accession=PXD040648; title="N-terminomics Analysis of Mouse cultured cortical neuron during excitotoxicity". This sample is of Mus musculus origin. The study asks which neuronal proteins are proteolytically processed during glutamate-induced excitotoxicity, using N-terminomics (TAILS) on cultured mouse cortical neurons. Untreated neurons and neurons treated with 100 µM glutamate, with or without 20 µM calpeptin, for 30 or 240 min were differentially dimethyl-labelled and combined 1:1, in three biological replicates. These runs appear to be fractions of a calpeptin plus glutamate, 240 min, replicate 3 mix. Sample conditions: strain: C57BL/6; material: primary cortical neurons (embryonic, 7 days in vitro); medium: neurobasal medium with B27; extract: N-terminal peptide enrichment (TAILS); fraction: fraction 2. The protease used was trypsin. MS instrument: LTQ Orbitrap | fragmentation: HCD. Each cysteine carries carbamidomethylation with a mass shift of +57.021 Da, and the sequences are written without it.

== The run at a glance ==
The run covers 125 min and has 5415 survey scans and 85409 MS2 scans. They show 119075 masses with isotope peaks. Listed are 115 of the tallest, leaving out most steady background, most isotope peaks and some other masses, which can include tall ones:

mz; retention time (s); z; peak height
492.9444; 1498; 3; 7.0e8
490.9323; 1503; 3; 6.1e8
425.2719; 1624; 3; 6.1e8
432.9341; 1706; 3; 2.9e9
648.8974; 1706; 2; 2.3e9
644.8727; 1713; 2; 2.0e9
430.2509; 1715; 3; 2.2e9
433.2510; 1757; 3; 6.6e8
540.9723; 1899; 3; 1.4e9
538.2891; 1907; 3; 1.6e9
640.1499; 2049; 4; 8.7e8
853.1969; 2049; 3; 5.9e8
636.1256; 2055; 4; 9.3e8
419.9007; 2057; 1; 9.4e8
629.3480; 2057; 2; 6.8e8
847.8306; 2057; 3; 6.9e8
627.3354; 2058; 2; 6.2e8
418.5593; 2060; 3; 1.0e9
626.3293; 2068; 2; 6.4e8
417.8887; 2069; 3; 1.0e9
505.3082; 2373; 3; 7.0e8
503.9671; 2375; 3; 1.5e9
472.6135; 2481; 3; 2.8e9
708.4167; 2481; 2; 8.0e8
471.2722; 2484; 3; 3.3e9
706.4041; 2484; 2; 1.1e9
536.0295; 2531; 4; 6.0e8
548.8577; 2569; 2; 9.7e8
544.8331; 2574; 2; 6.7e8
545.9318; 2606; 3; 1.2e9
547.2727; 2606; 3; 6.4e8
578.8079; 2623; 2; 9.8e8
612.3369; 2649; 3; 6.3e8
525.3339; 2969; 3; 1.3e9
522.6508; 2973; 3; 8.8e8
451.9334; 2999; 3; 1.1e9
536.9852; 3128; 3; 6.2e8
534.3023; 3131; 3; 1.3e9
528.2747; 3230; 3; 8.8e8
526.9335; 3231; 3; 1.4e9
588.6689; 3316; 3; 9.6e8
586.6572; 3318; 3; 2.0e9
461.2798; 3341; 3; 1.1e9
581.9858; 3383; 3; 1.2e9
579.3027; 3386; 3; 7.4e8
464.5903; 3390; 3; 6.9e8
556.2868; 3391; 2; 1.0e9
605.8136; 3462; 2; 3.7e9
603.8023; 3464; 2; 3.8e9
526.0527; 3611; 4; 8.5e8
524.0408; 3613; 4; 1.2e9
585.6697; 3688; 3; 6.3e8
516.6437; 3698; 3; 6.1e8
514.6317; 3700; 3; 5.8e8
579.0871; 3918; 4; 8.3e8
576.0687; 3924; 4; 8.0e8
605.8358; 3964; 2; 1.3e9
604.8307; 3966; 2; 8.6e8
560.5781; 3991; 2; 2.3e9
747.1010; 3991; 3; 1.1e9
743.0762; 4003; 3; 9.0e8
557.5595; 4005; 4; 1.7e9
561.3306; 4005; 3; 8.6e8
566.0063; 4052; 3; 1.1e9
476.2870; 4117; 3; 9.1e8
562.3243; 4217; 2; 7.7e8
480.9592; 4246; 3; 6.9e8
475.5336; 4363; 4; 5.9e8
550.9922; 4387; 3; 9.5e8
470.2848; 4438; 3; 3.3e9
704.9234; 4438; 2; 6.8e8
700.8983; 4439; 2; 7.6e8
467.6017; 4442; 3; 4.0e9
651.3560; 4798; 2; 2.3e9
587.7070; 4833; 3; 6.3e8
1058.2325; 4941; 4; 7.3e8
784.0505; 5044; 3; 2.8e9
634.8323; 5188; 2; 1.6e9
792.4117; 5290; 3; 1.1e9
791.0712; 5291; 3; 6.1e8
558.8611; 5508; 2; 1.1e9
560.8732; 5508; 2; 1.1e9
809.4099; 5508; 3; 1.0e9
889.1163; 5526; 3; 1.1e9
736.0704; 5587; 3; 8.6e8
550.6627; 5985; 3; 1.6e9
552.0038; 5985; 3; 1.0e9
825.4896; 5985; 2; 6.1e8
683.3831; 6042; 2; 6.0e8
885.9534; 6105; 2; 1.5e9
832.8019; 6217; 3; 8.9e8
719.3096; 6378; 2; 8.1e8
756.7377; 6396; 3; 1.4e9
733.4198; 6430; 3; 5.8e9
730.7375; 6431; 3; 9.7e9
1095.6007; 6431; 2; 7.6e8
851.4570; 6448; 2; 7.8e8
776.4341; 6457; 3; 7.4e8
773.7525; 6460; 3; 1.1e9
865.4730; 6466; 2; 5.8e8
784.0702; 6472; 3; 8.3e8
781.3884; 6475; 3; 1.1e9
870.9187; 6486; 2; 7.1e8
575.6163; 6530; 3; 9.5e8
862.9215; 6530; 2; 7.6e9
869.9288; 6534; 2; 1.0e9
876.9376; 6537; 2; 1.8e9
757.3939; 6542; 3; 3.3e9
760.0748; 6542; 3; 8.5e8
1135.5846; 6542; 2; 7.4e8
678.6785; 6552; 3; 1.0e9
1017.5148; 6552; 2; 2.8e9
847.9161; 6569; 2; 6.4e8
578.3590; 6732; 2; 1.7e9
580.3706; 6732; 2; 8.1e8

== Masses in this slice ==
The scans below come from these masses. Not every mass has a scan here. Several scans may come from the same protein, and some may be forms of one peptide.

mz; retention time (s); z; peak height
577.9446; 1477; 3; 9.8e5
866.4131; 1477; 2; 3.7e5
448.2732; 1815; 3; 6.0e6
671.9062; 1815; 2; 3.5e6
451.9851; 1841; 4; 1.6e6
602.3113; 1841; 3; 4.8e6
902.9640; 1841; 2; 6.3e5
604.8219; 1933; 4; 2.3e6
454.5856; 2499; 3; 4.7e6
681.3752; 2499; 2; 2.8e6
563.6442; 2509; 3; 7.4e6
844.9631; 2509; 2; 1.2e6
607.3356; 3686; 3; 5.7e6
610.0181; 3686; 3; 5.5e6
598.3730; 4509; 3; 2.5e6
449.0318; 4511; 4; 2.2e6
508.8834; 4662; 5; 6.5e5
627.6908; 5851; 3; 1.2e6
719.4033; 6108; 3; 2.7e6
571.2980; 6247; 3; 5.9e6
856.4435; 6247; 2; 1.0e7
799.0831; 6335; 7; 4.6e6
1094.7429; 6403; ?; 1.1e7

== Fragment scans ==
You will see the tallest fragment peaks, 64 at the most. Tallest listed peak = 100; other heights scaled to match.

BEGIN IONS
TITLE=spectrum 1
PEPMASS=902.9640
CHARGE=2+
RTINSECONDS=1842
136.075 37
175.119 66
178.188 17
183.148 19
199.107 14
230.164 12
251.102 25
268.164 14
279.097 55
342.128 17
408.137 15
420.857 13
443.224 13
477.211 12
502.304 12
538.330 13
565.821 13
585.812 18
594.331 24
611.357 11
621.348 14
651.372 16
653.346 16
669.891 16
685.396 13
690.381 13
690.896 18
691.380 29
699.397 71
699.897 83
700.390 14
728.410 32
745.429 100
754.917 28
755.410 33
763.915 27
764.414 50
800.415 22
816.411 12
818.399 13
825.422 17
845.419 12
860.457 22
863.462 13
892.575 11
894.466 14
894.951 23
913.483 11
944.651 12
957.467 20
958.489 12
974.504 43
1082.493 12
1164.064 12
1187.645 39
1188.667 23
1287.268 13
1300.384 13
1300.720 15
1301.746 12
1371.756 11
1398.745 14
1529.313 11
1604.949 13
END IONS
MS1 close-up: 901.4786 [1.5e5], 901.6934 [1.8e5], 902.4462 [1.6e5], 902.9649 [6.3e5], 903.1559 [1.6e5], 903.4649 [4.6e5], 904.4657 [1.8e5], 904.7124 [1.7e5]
Putative peptide: YDEPLGK(me2)NDGSVNGK(me2)R
Certainty: 90%
Protein: Tubulin-folding cofactor B (Tbcb, Q9D1E6)
Assignments: 136.075 is Y immonium, 175.119 is y(1), 251.102 is a(2), 268.164 is PLG internal, 279.097 is b(2), 342.128 is DEP internal, 408.137 is b(3), 443.224 is GK(me2)ND internal, 502.304 is y(4), 538.330 is PLGK(me2)N internal, 565.821 is y(10)(2+), 585.812 is y(11)-17(2+), 594.331 is y(11)(2+), 690.381 is y(13)-18(2+), 690.896 is y(13)-17(2+), 699.397 is y(13)(2+), 699.897 is y(13)(2+)+i, 728.410 is y(7)-17, 745.429 is y(7), 754.917 is y(14)-18(2+), 755.410 is y(14)-17(2+), 763.915 is y(14)(2+), 860.457 is y(8), 894.466 is precursor-17(2+), 957.467 is y(9)-17, 974.504 is y(9), 1187.645 is y(11), 1300.720 is y(12)

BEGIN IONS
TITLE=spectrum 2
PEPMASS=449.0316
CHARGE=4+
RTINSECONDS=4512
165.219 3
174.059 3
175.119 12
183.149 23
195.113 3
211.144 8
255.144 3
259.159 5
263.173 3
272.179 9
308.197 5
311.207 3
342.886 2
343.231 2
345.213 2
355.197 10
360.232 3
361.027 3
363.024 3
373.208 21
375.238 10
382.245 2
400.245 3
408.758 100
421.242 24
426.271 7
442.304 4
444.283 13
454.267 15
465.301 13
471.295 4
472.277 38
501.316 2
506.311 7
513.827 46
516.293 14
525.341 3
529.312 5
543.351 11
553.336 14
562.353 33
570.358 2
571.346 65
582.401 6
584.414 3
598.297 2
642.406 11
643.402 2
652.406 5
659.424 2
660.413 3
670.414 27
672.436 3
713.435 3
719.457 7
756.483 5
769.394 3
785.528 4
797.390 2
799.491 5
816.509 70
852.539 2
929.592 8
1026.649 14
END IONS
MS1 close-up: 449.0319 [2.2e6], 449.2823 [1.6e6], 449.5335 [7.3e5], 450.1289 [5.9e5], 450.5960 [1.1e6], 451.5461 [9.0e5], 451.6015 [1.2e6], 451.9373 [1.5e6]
Putative peptide: ESK(me2)VVVPPLPGK(me2)AFLR
Certainty: 85%
Protein: Sorting nexin 3 (Snx3, D3Z6Z0)
Assignments: 175.119 is y(1), 183.149 is PL-28 internal, 195.113 is PP internal, 211.144 is PL internal, 308.197 is PPL internal, 311.207 is PGK(me2) internal, 342.886 is y(9)(3+), 345.213 is a(3), 355.197 is b(3)-18, 360.232 is y(6)(2+), 373.208 is b(3), 375.238 is y(10)(3+), 382.245 is PGK(me2)A internal, 400.245 is y(7)-17(2+), 408.758 is y(7)(2+), 442.304 is SK(me2)VV internal, 444.283 is a(4), 454.267 is b(4)-18, 465.301 is y(8)(2+), 472.277 is b(4), 506.311 is y(4), 513.827 is y(9)(2+), 529.312 is PGK(me2)AF internal, 543.351 is a(5), 553.336 is b(5)-18, 562.353 is y(10)(2+), 571.346 is b(5), 652.406 is b(6)-18, 670.414 is b(6), 719.457 is y(6), 816.509 is y(7), 929.592 is y(8), 1026.649 is y(9)

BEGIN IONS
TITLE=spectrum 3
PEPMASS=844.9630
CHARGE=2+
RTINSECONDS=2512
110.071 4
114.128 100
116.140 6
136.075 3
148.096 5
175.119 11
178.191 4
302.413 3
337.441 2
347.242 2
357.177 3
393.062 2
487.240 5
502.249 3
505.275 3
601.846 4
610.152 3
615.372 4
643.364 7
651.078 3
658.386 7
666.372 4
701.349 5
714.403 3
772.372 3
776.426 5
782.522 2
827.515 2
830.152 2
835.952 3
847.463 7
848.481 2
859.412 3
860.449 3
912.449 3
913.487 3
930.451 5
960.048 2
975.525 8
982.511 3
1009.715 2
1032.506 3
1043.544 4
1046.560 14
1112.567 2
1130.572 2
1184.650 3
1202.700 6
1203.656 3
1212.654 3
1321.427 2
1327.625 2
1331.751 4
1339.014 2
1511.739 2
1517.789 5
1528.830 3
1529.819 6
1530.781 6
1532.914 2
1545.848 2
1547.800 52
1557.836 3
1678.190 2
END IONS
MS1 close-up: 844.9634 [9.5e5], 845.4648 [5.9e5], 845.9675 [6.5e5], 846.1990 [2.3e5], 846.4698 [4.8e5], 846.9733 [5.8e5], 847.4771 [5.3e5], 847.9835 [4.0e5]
Putative peptide: (me2)-LSEEK(me2)AQASAISVGSR
Certainty: 90%
Protein: Tubulin-folding cofactor B (Tbcb, Q9D1E6)
Assignments: 114.128 is a(1), 175.119 is y(1), 487.240 is b(4), 502.249 is SEEK(me2) internal, 505.275 is y(5), 601.846 is y(12)(2+), 615.372 is a(5), 643.364 is b(5), 666.372 is y(13)(2+), 714.403 is b(6), 776.426 is y(8), 835.952 is precursor-18(2+), 847.463 is y(9), 913.487 is b(8), 975.525 is y(10), 982.511 is b(9)-18, 1046.560 is y(11), 1184.650 is b(11), 1202.700 is y(12), 1530.781 is y(15)-17, 1547.800 is y(15)

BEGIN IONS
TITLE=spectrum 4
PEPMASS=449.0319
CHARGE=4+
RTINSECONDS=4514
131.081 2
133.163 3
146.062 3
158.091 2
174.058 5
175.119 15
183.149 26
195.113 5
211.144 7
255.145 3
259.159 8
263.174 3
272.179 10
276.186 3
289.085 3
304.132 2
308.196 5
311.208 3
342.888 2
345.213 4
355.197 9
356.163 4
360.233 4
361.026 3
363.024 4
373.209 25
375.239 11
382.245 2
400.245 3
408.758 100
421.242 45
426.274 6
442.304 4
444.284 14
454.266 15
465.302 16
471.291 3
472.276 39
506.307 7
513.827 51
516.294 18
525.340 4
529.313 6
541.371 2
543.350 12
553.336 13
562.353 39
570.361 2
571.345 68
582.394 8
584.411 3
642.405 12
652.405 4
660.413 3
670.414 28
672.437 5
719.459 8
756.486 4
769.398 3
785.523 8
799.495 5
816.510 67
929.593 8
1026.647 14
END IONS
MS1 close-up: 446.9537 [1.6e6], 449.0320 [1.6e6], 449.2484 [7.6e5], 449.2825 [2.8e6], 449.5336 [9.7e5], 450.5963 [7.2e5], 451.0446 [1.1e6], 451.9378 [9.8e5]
The same precursor as scan 2 and at about the same time. The peaks in common include scan 2's y(7)(2+), y(8), y(8)(2+), y(9), y(9)(2+), y(9)(3+), y(10)(2+) and y(10)(3+).
Putative peptide: ESK(me2)VVVPPLPGK(me2)AFLR
Certainty: 85%
Protein: Sorting nexin 3 (Snx3, D3Z6Z0)
Assignments: 158.091 is y(1)-17, 175.119 is y(1), 183.149 is PL-28 internal, 195.113 is PP internal, 211.144 is PL internal, 308.196 is PPL internal, 311.208 is PGK(me2) internal, 342.888 is y(9)(3+), 345.213 is a(3), 355.197 is b(3)-18, 360.233 is y(6)(2+), 373.209 is b(3), 375.239 is y(10)(3+), 382.245 is PGK(me2)A internal, 400.245 is y(7)-17(2+), 408.758 is y(7)(2+), 442.304 is SK(me2)VV internal, 444.284 is a(4), 454.266 is b(4)-18, 465.302 is y(8)(2+), 472.276 is b(4), 506.307 is y(4), 513.827 is y(9)(2+), 529.313 is PGK(me2)AF internal, 543.350 is a(5), 553.336 is b(5)-18, 562.353 is y(10)(2+), 571.345 is b(5), 652.405 is b(6)-18, 670.414 is b(6), 719.459 is y(6), 816.510 is y(7), 929.593 is y(8), 1026.647 is y(9)

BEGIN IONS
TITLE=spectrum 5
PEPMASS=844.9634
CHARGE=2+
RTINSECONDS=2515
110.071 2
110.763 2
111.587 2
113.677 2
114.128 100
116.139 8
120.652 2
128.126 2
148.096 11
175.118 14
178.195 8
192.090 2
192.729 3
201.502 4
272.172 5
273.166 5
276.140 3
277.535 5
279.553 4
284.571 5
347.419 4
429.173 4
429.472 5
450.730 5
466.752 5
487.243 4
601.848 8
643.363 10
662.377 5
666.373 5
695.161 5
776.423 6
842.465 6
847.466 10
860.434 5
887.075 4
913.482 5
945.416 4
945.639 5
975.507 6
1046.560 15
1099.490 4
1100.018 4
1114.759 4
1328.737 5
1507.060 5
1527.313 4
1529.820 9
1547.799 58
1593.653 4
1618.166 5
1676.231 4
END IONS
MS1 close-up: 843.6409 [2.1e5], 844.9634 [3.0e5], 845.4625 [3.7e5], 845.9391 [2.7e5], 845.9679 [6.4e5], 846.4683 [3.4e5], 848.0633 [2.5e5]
Same precursor as scan 3 and at about the same time. The peaks in common include that scan's y(1), y(8), y(9), y(10), y(11), y(12)(2+), y(13)(2+) and y(15).
Putative peptide: (me2)-LSEEK(me2)AQASAISVGSR
Certainty: 90%
Protein: Tubulin-folding cofactor B (Tbcb, Q9D1E6)
Assignments: 114.128 is a(1), 175.118 is y(1), 487.243 is b(4), 601.848 is y(12)(2+), 643.363 is b(5), 666.373 is y(13)(2+), 776.423 is y(8), 842.465 is b(7), 847.466 is y(9), 913.482 is b(8), 975.507 is y(10), 1046.560 is y(11), 1529.820 is y(15)-18, 1547.799 is y(15)

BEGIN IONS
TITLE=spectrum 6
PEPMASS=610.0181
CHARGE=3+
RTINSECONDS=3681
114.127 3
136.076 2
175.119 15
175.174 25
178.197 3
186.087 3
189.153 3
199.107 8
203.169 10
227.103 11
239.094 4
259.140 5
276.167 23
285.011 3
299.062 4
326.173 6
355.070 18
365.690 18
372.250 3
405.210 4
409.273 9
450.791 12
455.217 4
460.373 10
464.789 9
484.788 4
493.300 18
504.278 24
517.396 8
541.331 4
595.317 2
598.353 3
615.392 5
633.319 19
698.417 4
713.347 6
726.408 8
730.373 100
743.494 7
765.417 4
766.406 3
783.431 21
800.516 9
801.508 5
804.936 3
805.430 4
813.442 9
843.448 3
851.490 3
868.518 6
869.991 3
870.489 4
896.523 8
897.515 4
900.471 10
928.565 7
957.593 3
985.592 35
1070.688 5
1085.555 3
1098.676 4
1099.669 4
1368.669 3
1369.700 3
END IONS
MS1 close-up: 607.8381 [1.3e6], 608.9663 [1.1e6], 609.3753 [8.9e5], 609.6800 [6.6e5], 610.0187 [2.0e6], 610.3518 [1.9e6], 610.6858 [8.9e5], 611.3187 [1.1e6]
Putative peptide: (me2+4)-GLPK(me2+4)GPEGQGLPEVETR
Certainty: 90%
Protein: Coiled-coil domain-containing protein 93 (Ccdc93, Q7TQK5)
Assignments: 175.119 is y(1), 175.174 is a(2), 186.087 is GQ internal, 199.107 is PE-28 internal, 203.169 is b(2), 227.103 is PE internal, 259.140 is y(2)-17, 276.167 is y(2), 326.173 is PEV internal, 365.690 is y(6)(2+), 372.250 is b(7)(2+), 405.210 is y(3), 455.217 is PEVE internal, 460.373 is b(4), 464.789 is b(9)(2+), 484.788 is b(10)-17(2+), 493.300 is b(10)(2+), 504.278 is y(4), 517.396 is b(5), 541.331 is b(11)-17(2+), 598.353 is PK(me2+4)GPEG internal, 633.319 is y(5), 713.347 is y(6)-17, 730.373 is y(6), 743.494 is b(7), 800.516 is b(8), 804.936 is y(15)-17(2+), 813.442 is y(15)(2+), 869.991 is y(16)(2+), 870.489 is y(16)(2+)+i, 900.471 is y(8), 928.565 is b(9), 957.593 is a(10), 985.592 is b(10), 1070.688 is a(11), 1085.555 is y(10), 1098.676 is b(11), 1368.669 is y(13)

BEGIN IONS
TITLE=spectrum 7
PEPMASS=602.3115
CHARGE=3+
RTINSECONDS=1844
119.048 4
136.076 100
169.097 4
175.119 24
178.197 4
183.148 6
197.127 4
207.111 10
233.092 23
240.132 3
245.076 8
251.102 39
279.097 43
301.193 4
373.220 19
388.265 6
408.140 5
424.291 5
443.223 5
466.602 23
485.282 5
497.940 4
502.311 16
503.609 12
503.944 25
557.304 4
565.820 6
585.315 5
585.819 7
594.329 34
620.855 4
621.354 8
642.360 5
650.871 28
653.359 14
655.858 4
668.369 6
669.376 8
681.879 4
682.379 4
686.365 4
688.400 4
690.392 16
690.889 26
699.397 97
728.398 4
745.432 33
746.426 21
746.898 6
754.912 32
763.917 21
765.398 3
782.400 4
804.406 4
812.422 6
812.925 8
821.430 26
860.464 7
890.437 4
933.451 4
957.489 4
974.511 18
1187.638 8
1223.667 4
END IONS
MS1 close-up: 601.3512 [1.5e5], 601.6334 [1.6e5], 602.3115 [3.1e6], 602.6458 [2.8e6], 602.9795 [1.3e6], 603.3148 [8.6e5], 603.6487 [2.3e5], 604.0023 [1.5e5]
Same neutral mass as scan 1, in a different charge state and at about the same time. Recurring here: scan 1's y(7), y(8), y(9), y(10)(2+), y(11), y(11)(2+), y(13)(2+) and y(14)(2+).
Putative peptide: YDEPLGK(me2)NDGSVNGK(me2)R
Certainty: 90%
Protein: Tubulin-folding cofactor B (Tbcb, Q9D1E6)
Assignments: 136.076 is Y immonium, 175.119 is y(1), 245.076 is DE internal, 251.102 is a(2), 279.097 is b(2), 301.193 is y(5)(2+), 373.220 is y(7)(2+), 388.265 is y(3), 408.140 is b(3), 424.291 is PLGK(me2) internal, 443.223 is GK(me2)ND internal, 466.602 is y(13)(3+), 485.282 is y(4)-17, 502.311 is y(4), 557.304 is y(10)-17(2+), 565.820 is y(10)(2+), 585.819 is y(11)-17(2+), 594.329 is y(11)(2+), 642.360 is y(12)-17(2+), 650.871 is y(12)(2+), 653.359 is PLGK(me2)ND internal, 690.392 is y(13)-18(2+), 690.889 is y(13)-17(2+), 699.397 is y(13)(2+), 728.398 is y(7)-17, 745.432 is y(7), 754.912 is y(14)-18(2+), 763.917 is y(14)(2+), 812.422 is y(15)-18(2+), 812.925 is y(15)-17(2+), 821.430 is y(15)(2+), 860.464 is y(8), 974.511 is y(9), 1187.638 is y(11)

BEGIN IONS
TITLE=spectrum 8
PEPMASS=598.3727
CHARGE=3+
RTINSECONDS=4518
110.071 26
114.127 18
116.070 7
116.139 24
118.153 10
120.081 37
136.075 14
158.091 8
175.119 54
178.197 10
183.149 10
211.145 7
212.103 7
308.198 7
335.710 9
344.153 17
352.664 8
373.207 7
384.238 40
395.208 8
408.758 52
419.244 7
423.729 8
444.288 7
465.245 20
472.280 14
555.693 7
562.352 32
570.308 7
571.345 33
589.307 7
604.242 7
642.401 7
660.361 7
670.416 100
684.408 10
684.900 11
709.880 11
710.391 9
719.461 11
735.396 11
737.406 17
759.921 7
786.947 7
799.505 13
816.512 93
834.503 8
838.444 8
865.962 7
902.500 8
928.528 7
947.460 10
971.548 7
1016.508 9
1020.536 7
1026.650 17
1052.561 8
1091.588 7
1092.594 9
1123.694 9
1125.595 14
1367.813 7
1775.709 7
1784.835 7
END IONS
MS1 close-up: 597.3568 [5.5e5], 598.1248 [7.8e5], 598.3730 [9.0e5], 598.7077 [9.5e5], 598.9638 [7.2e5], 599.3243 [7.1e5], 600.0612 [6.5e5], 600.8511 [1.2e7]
The same neutral mass as scan 2, in a different charge state and at about the same time. Recurring here: scan 2's b(5), b(6), y(1), y(6), y(7), y(7)(2+), y(9) and y(10)(2+).
Putative peptide: ESK(me2)VVVPPLPGK(me2)AFLR
Certainty: 85%
Protein: Sorting nexin 3 (Snx3, D3Z6Z0)
Assignments: 120.081 is F immonium, 158.091 is y(1)-17, 175.119 is y(1), 183.149 is PL-28 internal, 211.145 is PL internal, 308.198 is PPL internal, 335.710 is b(6)(2+), 373.207 is b(3), 384.238 is b(7)(2+), 408.758 is y(7)(2+), 472.280 is b(4), 562.352 is y(10)(2+), 571.345 is b(5), 642.401 is PGK(me2)AFL internal, 670.416 is b(6), 719.461 is y(6), 816.512 is y(7), 1026.650 is y(9), 1123.694 is y(10)

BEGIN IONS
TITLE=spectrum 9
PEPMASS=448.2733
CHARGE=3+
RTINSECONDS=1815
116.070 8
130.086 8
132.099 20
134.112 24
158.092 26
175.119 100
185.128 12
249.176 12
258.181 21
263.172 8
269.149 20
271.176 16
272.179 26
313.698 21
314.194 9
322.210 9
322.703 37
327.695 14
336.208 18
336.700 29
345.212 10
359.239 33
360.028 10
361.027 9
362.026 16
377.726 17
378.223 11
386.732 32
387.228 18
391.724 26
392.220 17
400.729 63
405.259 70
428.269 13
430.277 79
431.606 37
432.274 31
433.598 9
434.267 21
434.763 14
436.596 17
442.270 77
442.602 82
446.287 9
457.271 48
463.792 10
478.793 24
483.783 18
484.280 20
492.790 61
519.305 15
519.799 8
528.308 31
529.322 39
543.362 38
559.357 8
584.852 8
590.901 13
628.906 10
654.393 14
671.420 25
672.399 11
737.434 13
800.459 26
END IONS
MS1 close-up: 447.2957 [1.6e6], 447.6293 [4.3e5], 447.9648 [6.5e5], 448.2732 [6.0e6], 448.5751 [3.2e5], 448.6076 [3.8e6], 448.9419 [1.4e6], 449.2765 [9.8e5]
Putative peptide: EK(me2)TK(me2)EQLAALR
Certainty: 90%
Protein: ATPase inhibitor, mitochondrial (Atp5if1, O35143)
Assignments: 158.092 is y(1)-17, 175.119 is y(1), 185.128 is LA internal, 258.181 is a(2), 263.172 is b(4)-18(2+), 269.149 is b(2)-17, 271.176 is y(2)-17, 272.179 is b(4)(2+), 327.695 is b(5)-18(2+), 336.700 is b(5)(2+), 359.239 is y(3), 391.724 is b(6)-18(2+), 392.220 is b(6)-17(2+), 400.729 is b(6)(2+), 405.259 is y(10)(3+), 430.277 is y(4), 442.270 is precursor-18(3+), 442.602 is precursor-17(3+), 457.271 is b(7)(2+), 478.793 is y(8)(2+), 483.783 is b(8)-18(2+), 484.280 is b(8)-17(2+), 492.790 is b(8)(2+), 519.305 is b(9)-18(2+), 519.799 is b(9)-17(2+), 528.308 is b(9)(2+), 529.322 is y(9)(2+), 543.362 is y(5), 584.852 is b(10)(2+), 671.420 is y(6), 672.399 is b(5), 800.459 is b(6)

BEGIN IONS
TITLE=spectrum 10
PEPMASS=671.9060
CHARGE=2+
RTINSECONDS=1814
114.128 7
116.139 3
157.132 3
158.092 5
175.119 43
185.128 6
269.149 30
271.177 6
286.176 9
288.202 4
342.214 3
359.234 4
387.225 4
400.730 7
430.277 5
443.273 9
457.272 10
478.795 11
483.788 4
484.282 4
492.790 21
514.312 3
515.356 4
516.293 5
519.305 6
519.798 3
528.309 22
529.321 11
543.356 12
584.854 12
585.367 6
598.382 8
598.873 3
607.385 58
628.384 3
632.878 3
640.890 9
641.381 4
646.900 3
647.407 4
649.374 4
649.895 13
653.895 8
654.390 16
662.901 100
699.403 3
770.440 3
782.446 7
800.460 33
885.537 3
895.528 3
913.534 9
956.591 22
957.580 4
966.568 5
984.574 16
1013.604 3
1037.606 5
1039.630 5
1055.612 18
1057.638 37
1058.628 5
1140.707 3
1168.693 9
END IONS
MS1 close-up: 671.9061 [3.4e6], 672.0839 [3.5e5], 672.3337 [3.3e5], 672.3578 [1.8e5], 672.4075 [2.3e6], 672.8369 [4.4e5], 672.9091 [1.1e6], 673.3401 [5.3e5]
The same neutral mass as scan 9, at another charge and at about the same time. Shared peaks include scan 9's b(7)(2+), b(8)(2+), b(9)(2+), b(10)(2+), y(1), y(4), y(8)(2+) and y(9)(2+).
Putative peptide: EK(me2)TK(me2)EQLAALR
Certainty: 90%
Protein: ATPase inhibitor, mitochondrial (Atp5if1, O35143)
Assignments: 157.132 is LA-28 internal, 158.092 is y(1)-17, 175.119 is y(1), 185.128 is LA internal, 269.149 is b(2)-17, 271.177 is y(2)-17, 286.176 is b(2), 288.202 is y(2), 342.214 is y(3)-17, 387.225 is b(3), 400.730 is b(6)(2+), 430.277 is y(4), 457.272 is b(7)(2+), 478.795 is y(8)(2+), 483.788 is b(8)-18(2+), 484.282 is b(8)-17(2+), 492.790 is b(8)(2+), 515.356 is a(4), 519.305 is b(9)-18(2+), 519.798 is b(9)-17(2+), 528.309 is b(9)(2+), 529.321 is y(9)(2+), 543.356 is b(4), 584.854 is b(10)(2+), 598.382 is y(10)-18(2+), 598.873 is y(10)-17(2+), 607.385 is y(10)(2+), 654.390 is b(5)-18, 662.901 is precursor-18(2+), 782.446 is b(6)-18, 800.460 is b(6), 885.537 is a(7), 895.528 is b(7)-18, 913.534 is b(7), 956.591 is y(8), 966.568 is b(8)-18, 984.574 is b(8), 1037.606 is b(9)-18, 1039.630 is y(9)-18, 1055.612 is b(9), 1057.638 is y(9), 1140.707 is a(10), 1168.693 is b(10)

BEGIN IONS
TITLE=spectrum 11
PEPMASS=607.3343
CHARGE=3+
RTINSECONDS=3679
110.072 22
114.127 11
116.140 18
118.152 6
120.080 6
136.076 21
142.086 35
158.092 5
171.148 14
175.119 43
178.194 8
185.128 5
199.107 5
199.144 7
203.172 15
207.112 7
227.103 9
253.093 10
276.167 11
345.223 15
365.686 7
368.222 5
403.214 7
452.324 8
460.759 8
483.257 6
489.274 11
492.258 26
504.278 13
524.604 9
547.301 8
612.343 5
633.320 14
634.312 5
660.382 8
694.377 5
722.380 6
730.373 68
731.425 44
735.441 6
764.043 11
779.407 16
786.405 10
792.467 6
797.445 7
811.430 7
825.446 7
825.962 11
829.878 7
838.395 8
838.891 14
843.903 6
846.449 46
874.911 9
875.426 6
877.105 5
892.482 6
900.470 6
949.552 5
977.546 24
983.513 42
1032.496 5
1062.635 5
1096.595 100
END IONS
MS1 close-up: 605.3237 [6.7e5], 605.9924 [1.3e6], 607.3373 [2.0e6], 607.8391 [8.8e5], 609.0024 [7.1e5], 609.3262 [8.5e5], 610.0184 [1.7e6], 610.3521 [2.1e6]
Against scan 6, this peptide measures about 8.05 Da lighter. The peaks in common include that scan's y(1), y(2), y(4), y(5), y(6), y(6)(2+) and y(8). Moved by the same mass, divided by the ion's charge: scan 6's b(4) to 452.324, b(7) to 735.441, b(7)(2+) to 368.222, b(8) to 792.467, b(9)(2+) to 460.759.
Putative peptide: (me2)-GLPK(me2)GPEGQGLPEVETR
Certainty: 90%
Protein: Coiled-coil domain-containing protein 93 (Ccdc93, Q7TQK5)
Assignments: 158.092 is y(1)-17, 171.148 is a(2), 175.119 is y(1), 199.144 is b(2), 276.167 is y(2), 365.686 is y(6)(2+), 368.222 is b(7)(2+), 452.324 is b(4), 460.759 is b(9)(2+), 489.274 is b(10)(2+), 504.278 is y(4), 633.320 is y(5), 730.373 is y(6), 735.441 is b(7), 792.467 is b(8), 811.430 is y(15)(2+), 825.446 is y(7)-18, 900.470 is y(8), 949.552 is a(10), 977.546 is b(10)

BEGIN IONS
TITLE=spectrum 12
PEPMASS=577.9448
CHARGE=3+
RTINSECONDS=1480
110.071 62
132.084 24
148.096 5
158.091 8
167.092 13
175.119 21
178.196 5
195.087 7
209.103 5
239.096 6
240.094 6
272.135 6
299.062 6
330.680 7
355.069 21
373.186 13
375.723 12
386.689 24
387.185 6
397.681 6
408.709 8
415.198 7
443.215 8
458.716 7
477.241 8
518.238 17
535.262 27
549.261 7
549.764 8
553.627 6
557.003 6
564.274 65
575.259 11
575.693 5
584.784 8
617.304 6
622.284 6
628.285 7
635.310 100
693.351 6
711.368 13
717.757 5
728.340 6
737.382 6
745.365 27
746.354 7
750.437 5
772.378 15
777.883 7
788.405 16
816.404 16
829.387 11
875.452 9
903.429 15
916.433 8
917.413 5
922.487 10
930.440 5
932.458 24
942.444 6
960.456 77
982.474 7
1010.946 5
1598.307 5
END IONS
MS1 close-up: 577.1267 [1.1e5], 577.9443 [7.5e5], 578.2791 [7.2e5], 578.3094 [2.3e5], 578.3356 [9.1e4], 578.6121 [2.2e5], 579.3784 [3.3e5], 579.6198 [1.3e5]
Putative peptide: (me2)-MRSDGLGASGHASSTNR
Certainty: 90%
Protein: BTB/POZ domain-containing protein 8 (Btbd8, D3YUB6)
Assignments: 110.071 is H immonium, 132.084 is a(1), 158.091 is y(1)-17, 167.092 is GH-28 internal, 175.119 is y(1), 195.087 is GH internal, 209.103 is HA internal, 272.135 is y(2)-17, 373.186 is b(7)(2+), 386.689 is y(7)(2+), 408.709 is b(8)(2+), 415.198 is y(8)(2+), 443.215 is b(9)-18(2+), 458.716 is y(9)(2+), 477.241 is y(4), 518.238 is b(4), 549.261 is b(11)(2+), 549.764 is b(11)(2+)+i, 564.274 is y(5), 575.259 is b(5), 584.784 is b(12)(2+), 617.304 is y(6)-18, 635.310 is y(6), 728.340 is b(7)-17, 745.365 is b(7), 788.405 is a(8), 816.404 is b(8), 829.387 is y(8), 903.429 is b(9), 932.458 is a(10), 942.444 is b(10)-18, 960.456 is b(10)

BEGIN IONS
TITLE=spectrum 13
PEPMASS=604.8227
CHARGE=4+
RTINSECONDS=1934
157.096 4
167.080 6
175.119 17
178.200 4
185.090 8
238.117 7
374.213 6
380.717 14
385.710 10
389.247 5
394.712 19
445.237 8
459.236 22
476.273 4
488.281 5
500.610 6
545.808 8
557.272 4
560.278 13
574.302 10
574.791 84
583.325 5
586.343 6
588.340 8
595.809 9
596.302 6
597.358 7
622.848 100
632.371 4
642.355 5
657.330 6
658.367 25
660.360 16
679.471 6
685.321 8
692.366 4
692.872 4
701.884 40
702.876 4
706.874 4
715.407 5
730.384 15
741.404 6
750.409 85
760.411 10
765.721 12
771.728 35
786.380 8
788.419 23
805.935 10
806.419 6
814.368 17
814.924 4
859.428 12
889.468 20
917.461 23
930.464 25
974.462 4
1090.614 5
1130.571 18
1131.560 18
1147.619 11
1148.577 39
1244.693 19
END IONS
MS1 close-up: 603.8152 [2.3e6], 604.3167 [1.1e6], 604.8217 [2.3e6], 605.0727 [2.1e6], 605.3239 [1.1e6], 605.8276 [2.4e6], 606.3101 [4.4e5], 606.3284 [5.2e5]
Putative peptide: APGPVHTQEIEEN(deam)LLSLEVAIR
Certainty: 35%
Protein: Rho guanine nucleotide exchange factor 1 (Arhgef1, Q61210), if the peptide is right
Assignments: 175.119 is y(1), 385.710 is b(8)-18(2+), 394.712 is b(8)(2+), 459.236 is b(9)(2+), 642.355 is b(7)-18, 660.360 is b(7), 788.419 is b(8), 805.935 is y(14)-18(2+), 806.419 is b(15)-18(2+), 889.468 is a(9), 917.461 is b(9)

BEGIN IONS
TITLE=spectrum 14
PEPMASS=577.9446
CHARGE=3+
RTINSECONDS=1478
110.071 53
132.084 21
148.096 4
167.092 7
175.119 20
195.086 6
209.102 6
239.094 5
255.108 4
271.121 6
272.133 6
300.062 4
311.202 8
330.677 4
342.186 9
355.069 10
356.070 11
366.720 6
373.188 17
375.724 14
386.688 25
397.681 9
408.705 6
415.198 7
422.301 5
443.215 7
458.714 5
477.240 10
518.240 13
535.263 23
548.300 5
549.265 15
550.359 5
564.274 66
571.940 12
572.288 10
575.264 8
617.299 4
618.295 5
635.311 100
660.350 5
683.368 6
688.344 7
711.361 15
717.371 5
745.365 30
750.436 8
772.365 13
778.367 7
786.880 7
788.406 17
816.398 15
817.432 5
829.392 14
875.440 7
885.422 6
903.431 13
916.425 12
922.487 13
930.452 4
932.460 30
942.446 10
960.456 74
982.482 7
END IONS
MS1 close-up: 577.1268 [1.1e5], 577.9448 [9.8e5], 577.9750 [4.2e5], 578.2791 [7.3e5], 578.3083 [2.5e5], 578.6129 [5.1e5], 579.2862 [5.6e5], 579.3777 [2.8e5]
Same precursor as scan 12 and at about the same time. Shared peaks include that scan's y(1), y(4), y(5), y(6), y(7)(2+), y(8), y(8)(2+) and y(9)(2+).
Putative peptide: (me2)-MRSDGLGASGHASSTNR
Certainty: 90%
Protein: BTB/POZ domain-containing protein 8 (Btbd8, D3YUB6)
Assignments: 110.071 is H immonium, 132.084 is a(1), 167.092 is GH-28 internal, 175.119 is y(1), 195.086 is GH internal, 209.102 is HA internal, 272.133 is y(2)-17, 373.188 is b(7)(2+), 386.688 is y(7)(2+), 408.705 is b(8)(2+), 415.198 is y(8)(2+), 443.215 is b(9)-18(2+), 458.714 is y(9)(2+), 477.240 is y(4), 518.240 is b(4), 549.265 is b(11)(2+), 564.274 is y(5), 571.940 is precursor-18(3+), 575.264 is b(5), 617.299 is y(6)-18, 635.311 is y(6), 660.350 is a(6), 688.344 is b(6), 717.371 is a(7), 745.365 is b(7), 772.365 is y(7), 778.367 is y(16)-17(2+), 786.880 is y(16)(2+), 788.406 is a(8), 816.398 is b(8), 829.392 is y(8), 875.440 is a(9), 885.422 is b(9)-18, 903.431 is b(9), 916.425 is y(9), 932.460 is a(10), 942.446 is b(10)-18, 960.456 is b(10)

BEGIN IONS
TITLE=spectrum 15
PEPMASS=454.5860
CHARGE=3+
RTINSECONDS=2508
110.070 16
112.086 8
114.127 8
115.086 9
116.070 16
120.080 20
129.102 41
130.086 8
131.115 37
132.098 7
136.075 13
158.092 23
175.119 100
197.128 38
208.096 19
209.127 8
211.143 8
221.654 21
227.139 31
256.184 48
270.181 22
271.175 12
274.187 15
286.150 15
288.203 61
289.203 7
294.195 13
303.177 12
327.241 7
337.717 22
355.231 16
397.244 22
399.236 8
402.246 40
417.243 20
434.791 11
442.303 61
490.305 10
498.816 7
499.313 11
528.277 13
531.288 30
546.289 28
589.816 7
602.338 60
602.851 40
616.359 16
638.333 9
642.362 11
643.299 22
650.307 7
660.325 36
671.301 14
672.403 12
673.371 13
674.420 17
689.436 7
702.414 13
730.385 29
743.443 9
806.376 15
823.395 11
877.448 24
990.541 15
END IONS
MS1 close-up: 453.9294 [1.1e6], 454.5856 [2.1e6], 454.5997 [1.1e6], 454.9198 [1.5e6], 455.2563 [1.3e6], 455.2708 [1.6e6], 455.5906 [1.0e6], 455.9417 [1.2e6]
Putative peptide: (me2)-SK(me2)LGPYNEELR
Certainty: 90%
Protein: Tubulin-folding cofactor B (Tbcb, Q9D1E6)
Assignments: 112.086 is R-17 immonium, 116.070 is b(1), 136.075 is Y immonium, 158.092 is y(1)-17, 175.119 is y(1), 209.127 is y(3)(2+), 221.654 is b(4)(2+), 270.181 is b(5)(2+), 271.175 is y(2)-17, 288.203 is y(2), 327.241 is K(me2)LG internal, 399.236 is y(3)-18, 417.243 is y(3), 442.303 is b(4), 528.277 is y(4)-18, 546.289 is y(4), 643.299 is y(5)-17, 660.325 is y(5), 674.420 is a(6), 702.414 is b(6), 806.376 is y(6)-17, 823.395 is y(6)

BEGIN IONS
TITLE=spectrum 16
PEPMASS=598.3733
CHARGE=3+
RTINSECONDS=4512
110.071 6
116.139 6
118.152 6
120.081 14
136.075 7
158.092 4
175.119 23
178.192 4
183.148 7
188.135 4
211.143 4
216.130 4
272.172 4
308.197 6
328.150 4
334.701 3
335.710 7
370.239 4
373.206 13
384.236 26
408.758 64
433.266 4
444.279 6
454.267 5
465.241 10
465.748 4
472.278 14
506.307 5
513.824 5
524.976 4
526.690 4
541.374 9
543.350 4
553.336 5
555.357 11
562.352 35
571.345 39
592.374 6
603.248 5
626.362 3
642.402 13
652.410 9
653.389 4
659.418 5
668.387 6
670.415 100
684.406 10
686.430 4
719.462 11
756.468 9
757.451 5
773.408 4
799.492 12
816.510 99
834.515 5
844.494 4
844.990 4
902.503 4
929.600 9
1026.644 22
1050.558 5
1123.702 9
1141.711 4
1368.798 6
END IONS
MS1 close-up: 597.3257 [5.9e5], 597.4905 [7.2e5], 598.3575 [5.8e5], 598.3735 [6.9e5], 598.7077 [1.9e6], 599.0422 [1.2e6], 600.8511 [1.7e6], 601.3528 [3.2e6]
The same neutral mass as scan 4, in a different charge state and at about the same time. Recurring here: scan 4's y(4), y(6), y(7), y(7)(2+), y(8), y(9), y(9)(2+) and y(10)(2+).
Putative peptide: ESK(me2)VVVPPLPGK(me2)AFLR
Certainty: 85%
Protein: Sorting nexin 3 (Snx3, D3Z6Z0)
Assignments: 120.081 is F immonium, 158.092 is y(1)-17, 175.119 is y(1), 183.148 is PL-28 internal, 211.143 is PL internal, 308.197 is PPL internal, 335.710 is b(6)(2+), 373.206 is b(3), 384.236 is b(7)(2+), 408.758 is y(7)(2+), 444.279 is a(4), 454.267 is b(4)-18, 472.278 is b(4), 506.307 is y(4), 513.824 is y(9)(2+), 543.350 is a(5), 553.336 is b(5)-18, 555.357 is y(15)(3+), 562.352 is y(10)(2+), 571.345 is b(5), 592.374 is precursor-18(3+), 642.402 is PGK(me2)AFL internal, 652.410 is b(6)-18, 653.389 is b(6)-17, 670.415 is b(6), 719.462 is y(6), 799.492 is y(7)-17, 816.510 is y(7), 929.600 is y(8), 1026.644 is y(9), 1123.702 is y(10)

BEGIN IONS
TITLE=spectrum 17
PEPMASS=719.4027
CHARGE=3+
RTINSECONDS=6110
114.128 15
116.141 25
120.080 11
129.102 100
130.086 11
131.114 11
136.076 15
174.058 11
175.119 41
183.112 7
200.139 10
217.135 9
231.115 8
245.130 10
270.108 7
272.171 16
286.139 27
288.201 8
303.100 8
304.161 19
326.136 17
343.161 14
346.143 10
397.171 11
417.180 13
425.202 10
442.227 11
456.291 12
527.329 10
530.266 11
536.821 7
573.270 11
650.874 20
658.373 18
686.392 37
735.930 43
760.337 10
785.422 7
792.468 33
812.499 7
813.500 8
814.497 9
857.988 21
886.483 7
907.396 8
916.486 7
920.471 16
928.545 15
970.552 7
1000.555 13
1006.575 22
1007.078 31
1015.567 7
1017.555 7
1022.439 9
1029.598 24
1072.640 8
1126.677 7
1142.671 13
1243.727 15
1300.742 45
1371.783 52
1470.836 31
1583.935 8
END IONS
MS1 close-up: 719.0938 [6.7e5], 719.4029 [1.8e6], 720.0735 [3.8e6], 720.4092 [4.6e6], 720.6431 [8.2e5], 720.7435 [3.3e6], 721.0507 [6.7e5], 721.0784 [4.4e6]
Putative peptide: (me2)-QADVMIVAGTLTNK(me2)MAPALR
Certainty: 90%
Protein: NADH dehydrogenase [ubiquinone] iron-sulfur protein 7, mitochondrial (Ndufs7, Q9DC70)
Assignments: 129.102 is a(1), 175.119 is y(1), 200.139 is a(2), 217.135 is MI-28 internal, 231.115 is VM internal, 245.130 is MI internal, 286.139 is ADV internal, 288.201 is y(2), 326.136 is b(3)-17, 343.161 is b(3), 346.143 is DVM internal, 417.180 is ADVM internal, 425.202 is b(4)-17, 442.227 is b(4), 456.291 is y(4), 527.329 is y(5), 573.270 is b(5), 650.874 is y(12)(2+), 658.373 is y(6), 686.392 is y(13)(2+), 735.930 is y(14)(2+), 785.422 is b(7), 792.468 is y(15)(2+), 814.497 is y(7), 857.988 is y(16)(2+), 928.545 is y(8), 1000.555 is y(19)(2+), 1029.598 is y(9), 1142.671 is y(10), 1243.727 is y(11), 1300.742 is y(12), 1371.783 is y(13), 1470.836 is y(14), 1583.935 is y(15)

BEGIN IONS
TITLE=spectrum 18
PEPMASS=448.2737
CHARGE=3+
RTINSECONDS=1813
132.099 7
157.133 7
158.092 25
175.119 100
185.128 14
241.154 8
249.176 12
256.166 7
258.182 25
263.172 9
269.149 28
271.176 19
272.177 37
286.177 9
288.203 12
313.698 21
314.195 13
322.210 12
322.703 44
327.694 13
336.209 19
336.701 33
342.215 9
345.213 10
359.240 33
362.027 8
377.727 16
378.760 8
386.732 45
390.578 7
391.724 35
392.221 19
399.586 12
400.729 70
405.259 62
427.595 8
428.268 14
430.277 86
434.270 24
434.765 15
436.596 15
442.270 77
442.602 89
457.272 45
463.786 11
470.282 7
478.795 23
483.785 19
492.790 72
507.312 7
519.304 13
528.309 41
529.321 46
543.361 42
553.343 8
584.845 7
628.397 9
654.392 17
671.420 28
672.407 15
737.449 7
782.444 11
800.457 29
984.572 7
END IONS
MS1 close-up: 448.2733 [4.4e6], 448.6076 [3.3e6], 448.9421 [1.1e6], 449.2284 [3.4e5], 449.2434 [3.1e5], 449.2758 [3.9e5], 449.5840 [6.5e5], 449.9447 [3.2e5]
The same precursor as scan 9 and at about the same time. Recurring here: scan 9's y(1), y(3), y(4), y(5), y(6), y(8)(2+), y(9)(2+) and y(10)(3+).
Putative peptide: EK(me2)TK(me2)EQLAALR
Certainty: 90%
Protein: ATPase inhibitor, mitochondrial (Atp5if1, O35143)
Assignments: 157.133 is LA-28 internal, 158.092 is y(1)-17, 175.119 is y(1), 185.128 is LA internal, 256.166 is LAA internal, 258.182 is a(2), 263.172 is b(4)-18(2+), 269.149 is b(2)-17, 271.176 is y(2)-17, 272.177 is b(4)(2+), 286.177 is b(2), 288.203 is y(2), 327.694 is b(5)-18(2+), 336.701 is b(5)(2+), 342.215 is y(3)-17, 359.240 is y(3), 391.724 is b(6)-18(2+), 400.729 is b(6)(2+), 405.259 is y(10)(3+), 430.277 is y(4), 442.270 is precursor-18(3+), 442.602 is precursor-17(3+), 457.272 is b(7)(2+), 470.282 is y(8)-17(2+), 478.795 is y(8)(2+), 483.785 is b(8)-18(2+), 492.790 is b(8)(2+), 519.304 is b(9)-18(2+), 528.309 is b(9)(2+), 529.321 is y(9)(2+), 543.361 is y(5), 584.845 is b(10)(2+), 671.420 is y(6), 782.444 is b(6)-18, 800.457 is b(6), 984.572 is b(8)

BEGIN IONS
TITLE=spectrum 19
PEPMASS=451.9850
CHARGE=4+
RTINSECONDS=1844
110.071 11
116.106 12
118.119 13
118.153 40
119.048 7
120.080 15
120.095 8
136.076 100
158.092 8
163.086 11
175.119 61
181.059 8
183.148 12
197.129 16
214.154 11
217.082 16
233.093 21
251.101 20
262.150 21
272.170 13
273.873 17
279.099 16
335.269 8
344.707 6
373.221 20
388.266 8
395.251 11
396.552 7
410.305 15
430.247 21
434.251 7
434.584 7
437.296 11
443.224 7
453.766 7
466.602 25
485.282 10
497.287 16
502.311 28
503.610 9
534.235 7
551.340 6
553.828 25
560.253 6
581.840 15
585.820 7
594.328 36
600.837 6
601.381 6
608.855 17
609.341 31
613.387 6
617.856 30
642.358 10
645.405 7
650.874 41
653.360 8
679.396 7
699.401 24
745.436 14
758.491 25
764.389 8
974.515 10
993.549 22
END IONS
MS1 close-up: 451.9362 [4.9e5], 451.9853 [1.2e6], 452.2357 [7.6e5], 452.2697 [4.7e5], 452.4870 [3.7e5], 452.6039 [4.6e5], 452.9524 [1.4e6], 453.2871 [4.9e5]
The same neutral mass as scan 7, at another charge and at about the same time. The peaks in common include that scan's y(4), y(7), y(7)(2+), y(9), y(11)(2+), y(12)(2+), y(13)(2+) and y(13)(3+).
Putative peptide: YDEPLGK(me2)NDGSVNGK(me2)R
Certainty: 85%
Protein: Tubulin-folding cofactor B (Tbcb, Q9D1E6)
Assignments: 136.076 is Y immonium, 158.092 is y(1)-17, 175.119 is y(1), 214.154 is GK(me2) internal, 251.101 is a(2), 279.099 is b(2), 344.707 is y(6)(2+), 373.221 is y(7)(2+), 388.266 is y(3), 396.552 is y(11)(3+), 434.251 is y(12)(3+), 434.584 is y(12)(3+)+i, 443.224 is GK(me2)ND internal, 466.602 is y(13)(3+), 485.282 is y(4)-17, 502.311 is y(4), 585.820 is y(11)-17(2+), 594.328 is y(11)(2+), 601.381 is y(5), 642.358 is y(12)-17(2+), 650.874 is y(12)(2+), 653.360 is PLGK(me2)ND internal, 699.401 is y(13)(2+), 745.436 is y(7), 974.515 is y(9)

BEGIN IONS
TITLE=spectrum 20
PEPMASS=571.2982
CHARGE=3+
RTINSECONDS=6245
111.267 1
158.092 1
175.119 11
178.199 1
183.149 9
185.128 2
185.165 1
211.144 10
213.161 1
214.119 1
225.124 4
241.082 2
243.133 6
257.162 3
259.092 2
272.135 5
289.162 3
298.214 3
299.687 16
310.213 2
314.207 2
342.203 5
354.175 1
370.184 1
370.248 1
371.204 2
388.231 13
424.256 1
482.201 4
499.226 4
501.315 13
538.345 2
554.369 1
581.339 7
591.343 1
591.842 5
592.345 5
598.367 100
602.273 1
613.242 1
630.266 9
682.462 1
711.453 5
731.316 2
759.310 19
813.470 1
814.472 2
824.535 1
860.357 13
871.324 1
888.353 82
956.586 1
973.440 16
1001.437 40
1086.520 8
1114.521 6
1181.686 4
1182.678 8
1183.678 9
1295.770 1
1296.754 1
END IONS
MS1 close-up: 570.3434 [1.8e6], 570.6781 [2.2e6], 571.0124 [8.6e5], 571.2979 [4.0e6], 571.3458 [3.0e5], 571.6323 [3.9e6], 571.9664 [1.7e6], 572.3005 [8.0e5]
Putative peptide: (ac)-GNREMEELIPLVNR
Certainty: 99%
Protein: Dynamin-3 (Dnm3, Q8BZ98)
Assignments: 158.092 is y(1)-17, 175.119 is y(1), 183.149 is IP-28 internal, 185.165 is LV-28 internal, 211.144 is IP internal, 213.161 is LV internal, 214.119 is VN internal, 225.124 is EL-18 internal, 241.082 is EE-18 internal, 243.133 is EL internal, 259.092 is EE internal, 272.135 is y(2)-17, 289.162 is y(2), 299.687 is y(5)(2+), 310.213 is PLV internal, 370.184 is b(3), 371.204 is y(3)-17, 388.231 is y(3), 424.256 is PLVN internal, 482.201 is b(4)-17, 499.226 is b(4), 501.315 is y(4), 581.339 is y(5)-17, 598.367 is y(5), 602.273 is a(5), 613.242 is b(5)-17, 630.266 is b(5), 711.453 is y(6), 731.316 is a(6), 759.310 is b(6), 824.535 is y(7), 860.357 is a(7), 871.324 is b(7)-17, 888.353 is b(7), 973.440 is a(8), 1001.437 is b(8), 1086.520 is a(9), 1114.521 is b(9)

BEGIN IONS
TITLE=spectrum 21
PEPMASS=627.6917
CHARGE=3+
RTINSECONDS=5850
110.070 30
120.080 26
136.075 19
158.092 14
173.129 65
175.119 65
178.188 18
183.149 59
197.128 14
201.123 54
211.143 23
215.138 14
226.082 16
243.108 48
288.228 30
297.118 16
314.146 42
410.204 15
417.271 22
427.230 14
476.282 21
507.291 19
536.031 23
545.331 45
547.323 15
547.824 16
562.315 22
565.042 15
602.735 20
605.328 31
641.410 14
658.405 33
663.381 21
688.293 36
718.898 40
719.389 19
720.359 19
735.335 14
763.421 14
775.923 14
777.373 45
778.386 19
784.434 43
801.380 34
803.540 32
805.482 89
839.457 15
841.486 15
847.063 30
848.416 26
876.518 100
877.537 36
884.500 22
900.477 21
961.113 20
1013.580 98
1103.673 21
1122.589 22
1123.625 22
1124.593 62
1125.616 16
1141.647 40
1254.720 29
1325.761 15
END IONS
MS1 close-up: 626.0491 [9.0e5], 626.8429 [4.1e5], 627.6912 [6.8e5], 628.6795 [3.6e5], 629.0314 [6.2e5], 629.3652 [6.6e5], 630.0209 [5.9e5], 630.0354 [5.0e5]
Putative peptide: ISINQALQHAFIQEK(me2)I
Certainty: 90%
Protein: Serine/threonine-protein kinase PRP4 homolog (Prp4k, Q61136)
Assignments: 110.070 is H immonium, 120.080 is F immonium, 173.129 is a(2), 201.123 is b(2), 243.108 is NQ internal, 288.228 is y(2), 314.146 is NQA internal, 417.271 is y(3), 427.230 is INQA internal, 507.291 is y(8)(2+), 545.331 is y(4), 562.315 is y(9)-18(2+), 658.405 is y(5), 663.381 is y(11)(2+), 718.898 is y(12)-17(2+), 775.923 is y(13)-17(2+), 784.434 is y(13)(2+), 805.482 is y(6), 876.518 is y(7), 884.500 is y(15)(2+), 1013.580 is y(8), 1123.625 is y(9)-18, 1141.647 is y(9), 1254.720 is y(10), 1325.761 is y(11)

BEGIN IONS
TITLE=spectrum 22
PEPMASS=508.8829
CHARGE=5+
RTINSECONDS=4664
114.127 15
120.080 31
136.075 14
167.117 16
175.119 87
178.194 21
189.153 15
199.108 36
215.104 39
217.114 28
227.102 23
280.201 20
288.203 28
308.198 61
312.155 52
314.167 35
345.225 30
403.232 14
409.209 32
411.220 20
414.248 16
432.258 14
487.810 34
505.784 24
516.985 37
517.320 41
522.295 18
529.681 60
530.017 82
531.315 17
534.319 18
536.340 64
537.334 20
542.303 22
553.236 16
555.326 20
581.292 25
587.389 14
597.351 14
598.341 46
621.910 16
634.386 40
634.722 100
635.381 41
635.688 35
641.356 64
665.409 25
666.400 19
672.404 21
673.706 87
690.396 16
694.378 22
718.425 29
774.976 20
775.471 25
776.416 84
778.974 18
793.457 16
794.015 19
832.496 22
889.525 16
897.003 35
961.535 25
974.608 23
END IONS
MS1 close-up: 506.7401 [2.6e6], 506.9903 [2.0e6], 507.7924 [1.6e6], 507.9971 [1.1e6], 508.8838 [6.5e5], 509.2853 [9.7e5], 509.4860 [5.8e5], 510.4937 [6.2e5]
Putative peptide: (me2)-GEPPLPEEDLSK(me2)LFK(me2)PHQAPAR
Certainty: 90%
Protein: Eukaryotic translation initiation factor 3 subunit H (Eif3h, Q91WK2)
Assignments: 120.080 is F immonium, 175.119 is y(1), 215.104 is b(2), 308.198 is PPL internal, 312.155 is b(3), 409.209 is b(4), 414.248 is y(4), 516.985 is y(13)(3+), 517.320 is y(13)(3+)+i, 522.295 is b(5), 542.303 is y(5), 555.326 is y(14)(3+), 598.341 is y(15)(3+), 641.356 is y(16)(3+), 666.400 is y(11)-17(2+), 673.706 is y(17)(3+), 718.425 is y(12)(2+), 774.976 is y(13)(2+), 775.471 is y(13)(2+)+i, 776.416 is y(7), 832.496 is y(14)(2+), 897.003 is y(15)(2+), 961.535 is y(16)(2+)

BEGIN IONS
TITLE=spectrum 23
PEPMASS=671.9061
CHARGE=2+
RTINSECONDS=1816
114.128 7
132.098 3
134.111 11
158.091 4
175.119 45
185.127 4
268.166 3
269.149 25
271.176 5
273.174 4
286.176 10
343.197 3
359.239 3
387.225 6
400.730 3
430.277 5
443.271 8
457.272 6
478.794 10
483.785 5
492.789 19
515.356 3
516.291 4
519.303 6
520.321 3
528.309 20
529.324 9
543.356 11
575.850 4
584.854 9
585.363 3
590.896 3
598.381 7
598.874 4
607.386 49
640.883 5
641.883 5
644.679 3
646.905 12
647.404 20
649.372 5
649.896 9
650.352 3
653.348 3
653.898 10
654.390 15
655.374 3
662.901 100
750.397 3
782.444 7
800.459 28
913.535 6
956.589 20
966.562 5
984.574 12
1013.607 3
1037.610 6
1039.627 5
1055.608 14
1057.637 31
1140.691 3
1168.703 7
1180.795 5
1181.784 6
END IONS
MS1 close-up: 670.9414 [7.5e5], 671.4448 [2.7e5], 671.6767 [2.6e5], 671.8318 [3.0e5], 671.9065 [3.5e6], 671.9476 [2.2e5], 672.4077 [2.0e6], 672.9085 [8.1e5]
Same precursor as scan 10 and at about the same time. Shared peaks include scan 10's b(10)(2+), y(1), y(4), y(8), y(8)(2+), y(9), y(9)(2+) and y(10)(2+).
Putative peptide: EK(me2)TK(me2)EQLAALR
Certainty: 90%
Protein: ATPase inhibitor, mitochondrial (Atp5if1, O35143)
Assignments: 158.091 is y(1)-17, 175.119 is y(1), 185.127 is LA internal, 268.166 is b(2)-18, 269.149 is b(2)-17, 271.176 is y(2)-17, 286.176 is b(2), 359.239 is y(3), 387.225 is b(3), 400.730 is b(6)(2+), 430.277 is y(4), 457.272 is b(7)(2+), 478.794 is y(8)(2+), 483.785 is b(8)-18(2+), 492.789 is b(8)(2+), 515.356 is a(4), 519.303 is b(9)-18(2+), 520.321 is y(9)-18(2+), 528.309 is b(9)(2+), 529.324 is y(9)(2+), 543.356 is b(4), 575.850 is b(10)-18(2+), 584.854 is b(10)(2+), 598.381 is y(10)-18(2+), 598.874 is y(10)-17(2+), 607.386 is y(10)(2+), 662.901 is precursor-18(2+), 782.444 is b(6)-18, 800.459 is b(6), 913.535 is b(7), 956.589 is y(8), 966.562 is b(8)-18, 984.574 is b(8), 1037.610 is b(9)-18, 1039.627 is y(9)-18, 1055.608 is b(9), 1057.637 is y(9), 1168.703 is b(10)

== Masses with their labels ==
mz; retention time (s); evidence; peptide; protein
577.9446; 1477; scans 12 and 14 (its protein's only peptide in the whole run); (me2)-MRSDGLGASGHASSTNR; Btbd8 (rests on one peptide)
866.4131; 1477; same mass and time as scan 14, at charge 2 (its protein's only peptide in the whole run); (me2)-MRSDGLGASGHASSTNR; Btbd8 (rests on one peptide)
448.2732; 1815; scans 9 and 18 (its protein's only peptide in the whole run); EK(me2)TK(me2)EQLAALR; Atp5if1 (rests on one peptide)
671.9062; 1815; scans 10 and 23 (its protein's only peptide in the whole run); EK(me2)TK(me2)EQLAALR; Atp5if1 (rests on one peptide)
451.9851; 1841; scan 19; YDEPLGK(me2)NDGSVNGK(me2)R; Tbcb
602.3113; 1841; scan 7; YDEPLGK(me2)NDGSVNGK(me2)R; Tbcb
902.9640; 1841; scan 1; YDEPLGK(me2)NDGSVNGK(me2)R; Tbcb
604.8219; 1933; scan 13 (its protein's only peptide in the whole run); APGPVHTQEIEEN(deam)LLSLEVAIR (only a guess); Arhgef1, if the peptide is right (rests on one peptide)
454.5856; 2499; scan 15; (me2)-SK(me2)LGPYNEELR; Tbcb
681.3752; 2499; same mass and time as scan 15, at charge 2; (me2)-SK(me2)LGPYNEELR; Tbcb
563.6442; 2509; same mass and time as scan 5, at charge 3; (me2)-LSEEK(me2)AQASAISVGSR; Tbcb
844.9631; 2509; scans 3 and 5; (me2)-LSEEK(me2)AQASAISVGSR; Tbcb
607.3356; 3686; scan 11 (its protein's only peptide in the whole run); (me2)-GLPK(me2)GPEGQGLPEVETR; Ccdc93 (rests on one peptide)
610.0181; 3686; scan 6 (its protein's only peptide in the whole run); (me2+4)-GLPK(me2+4)GPEGQGLPEVETR; Ccdc93 (rests on one peptide)
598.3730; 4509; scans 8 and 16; ESK(me2)VVVPPLPGK(me2)AFLR; Snx3
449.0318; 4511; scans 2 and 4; ESK(me2)VVVPPLPGK(me2)AFLR; Snx3
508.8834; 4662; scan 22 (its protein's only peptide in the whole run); (me2)-GEPPLPEEDLSK(me2)LFK(me2)PHQAPAR; Eif3h (rests on one peptide)
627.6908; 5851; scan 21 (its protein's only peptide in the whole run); ISINQALQHAFIQEK(me2)I; Prp4k (rests on one peptide)
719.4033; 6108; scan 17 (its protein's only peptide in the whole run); (me2)-QADVMIVAGTLTNK(me2)MAPALR; Ndufs7 (rests on one peptide)
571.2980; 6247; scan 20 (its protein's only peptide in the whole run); (ac)-GNREMEELIPLVNR; Dnm3 (rests on one peptide)
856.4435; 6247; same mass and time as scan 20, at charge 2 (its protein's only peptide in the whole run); (ac)-GNREMEELIPLVNR; Dnm3 (rests on one peptide)
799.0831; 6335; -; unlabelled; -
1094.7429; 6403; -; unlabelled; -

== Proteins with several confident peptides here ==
- Scans 1, 3, 5, 7, 15 and 19: 3 peptides of Tubulin-folding cofactor B (Tbcb, Q9D1E6). These scans cover residues 128-138, 149-164 and 197-212 of its 244 residues.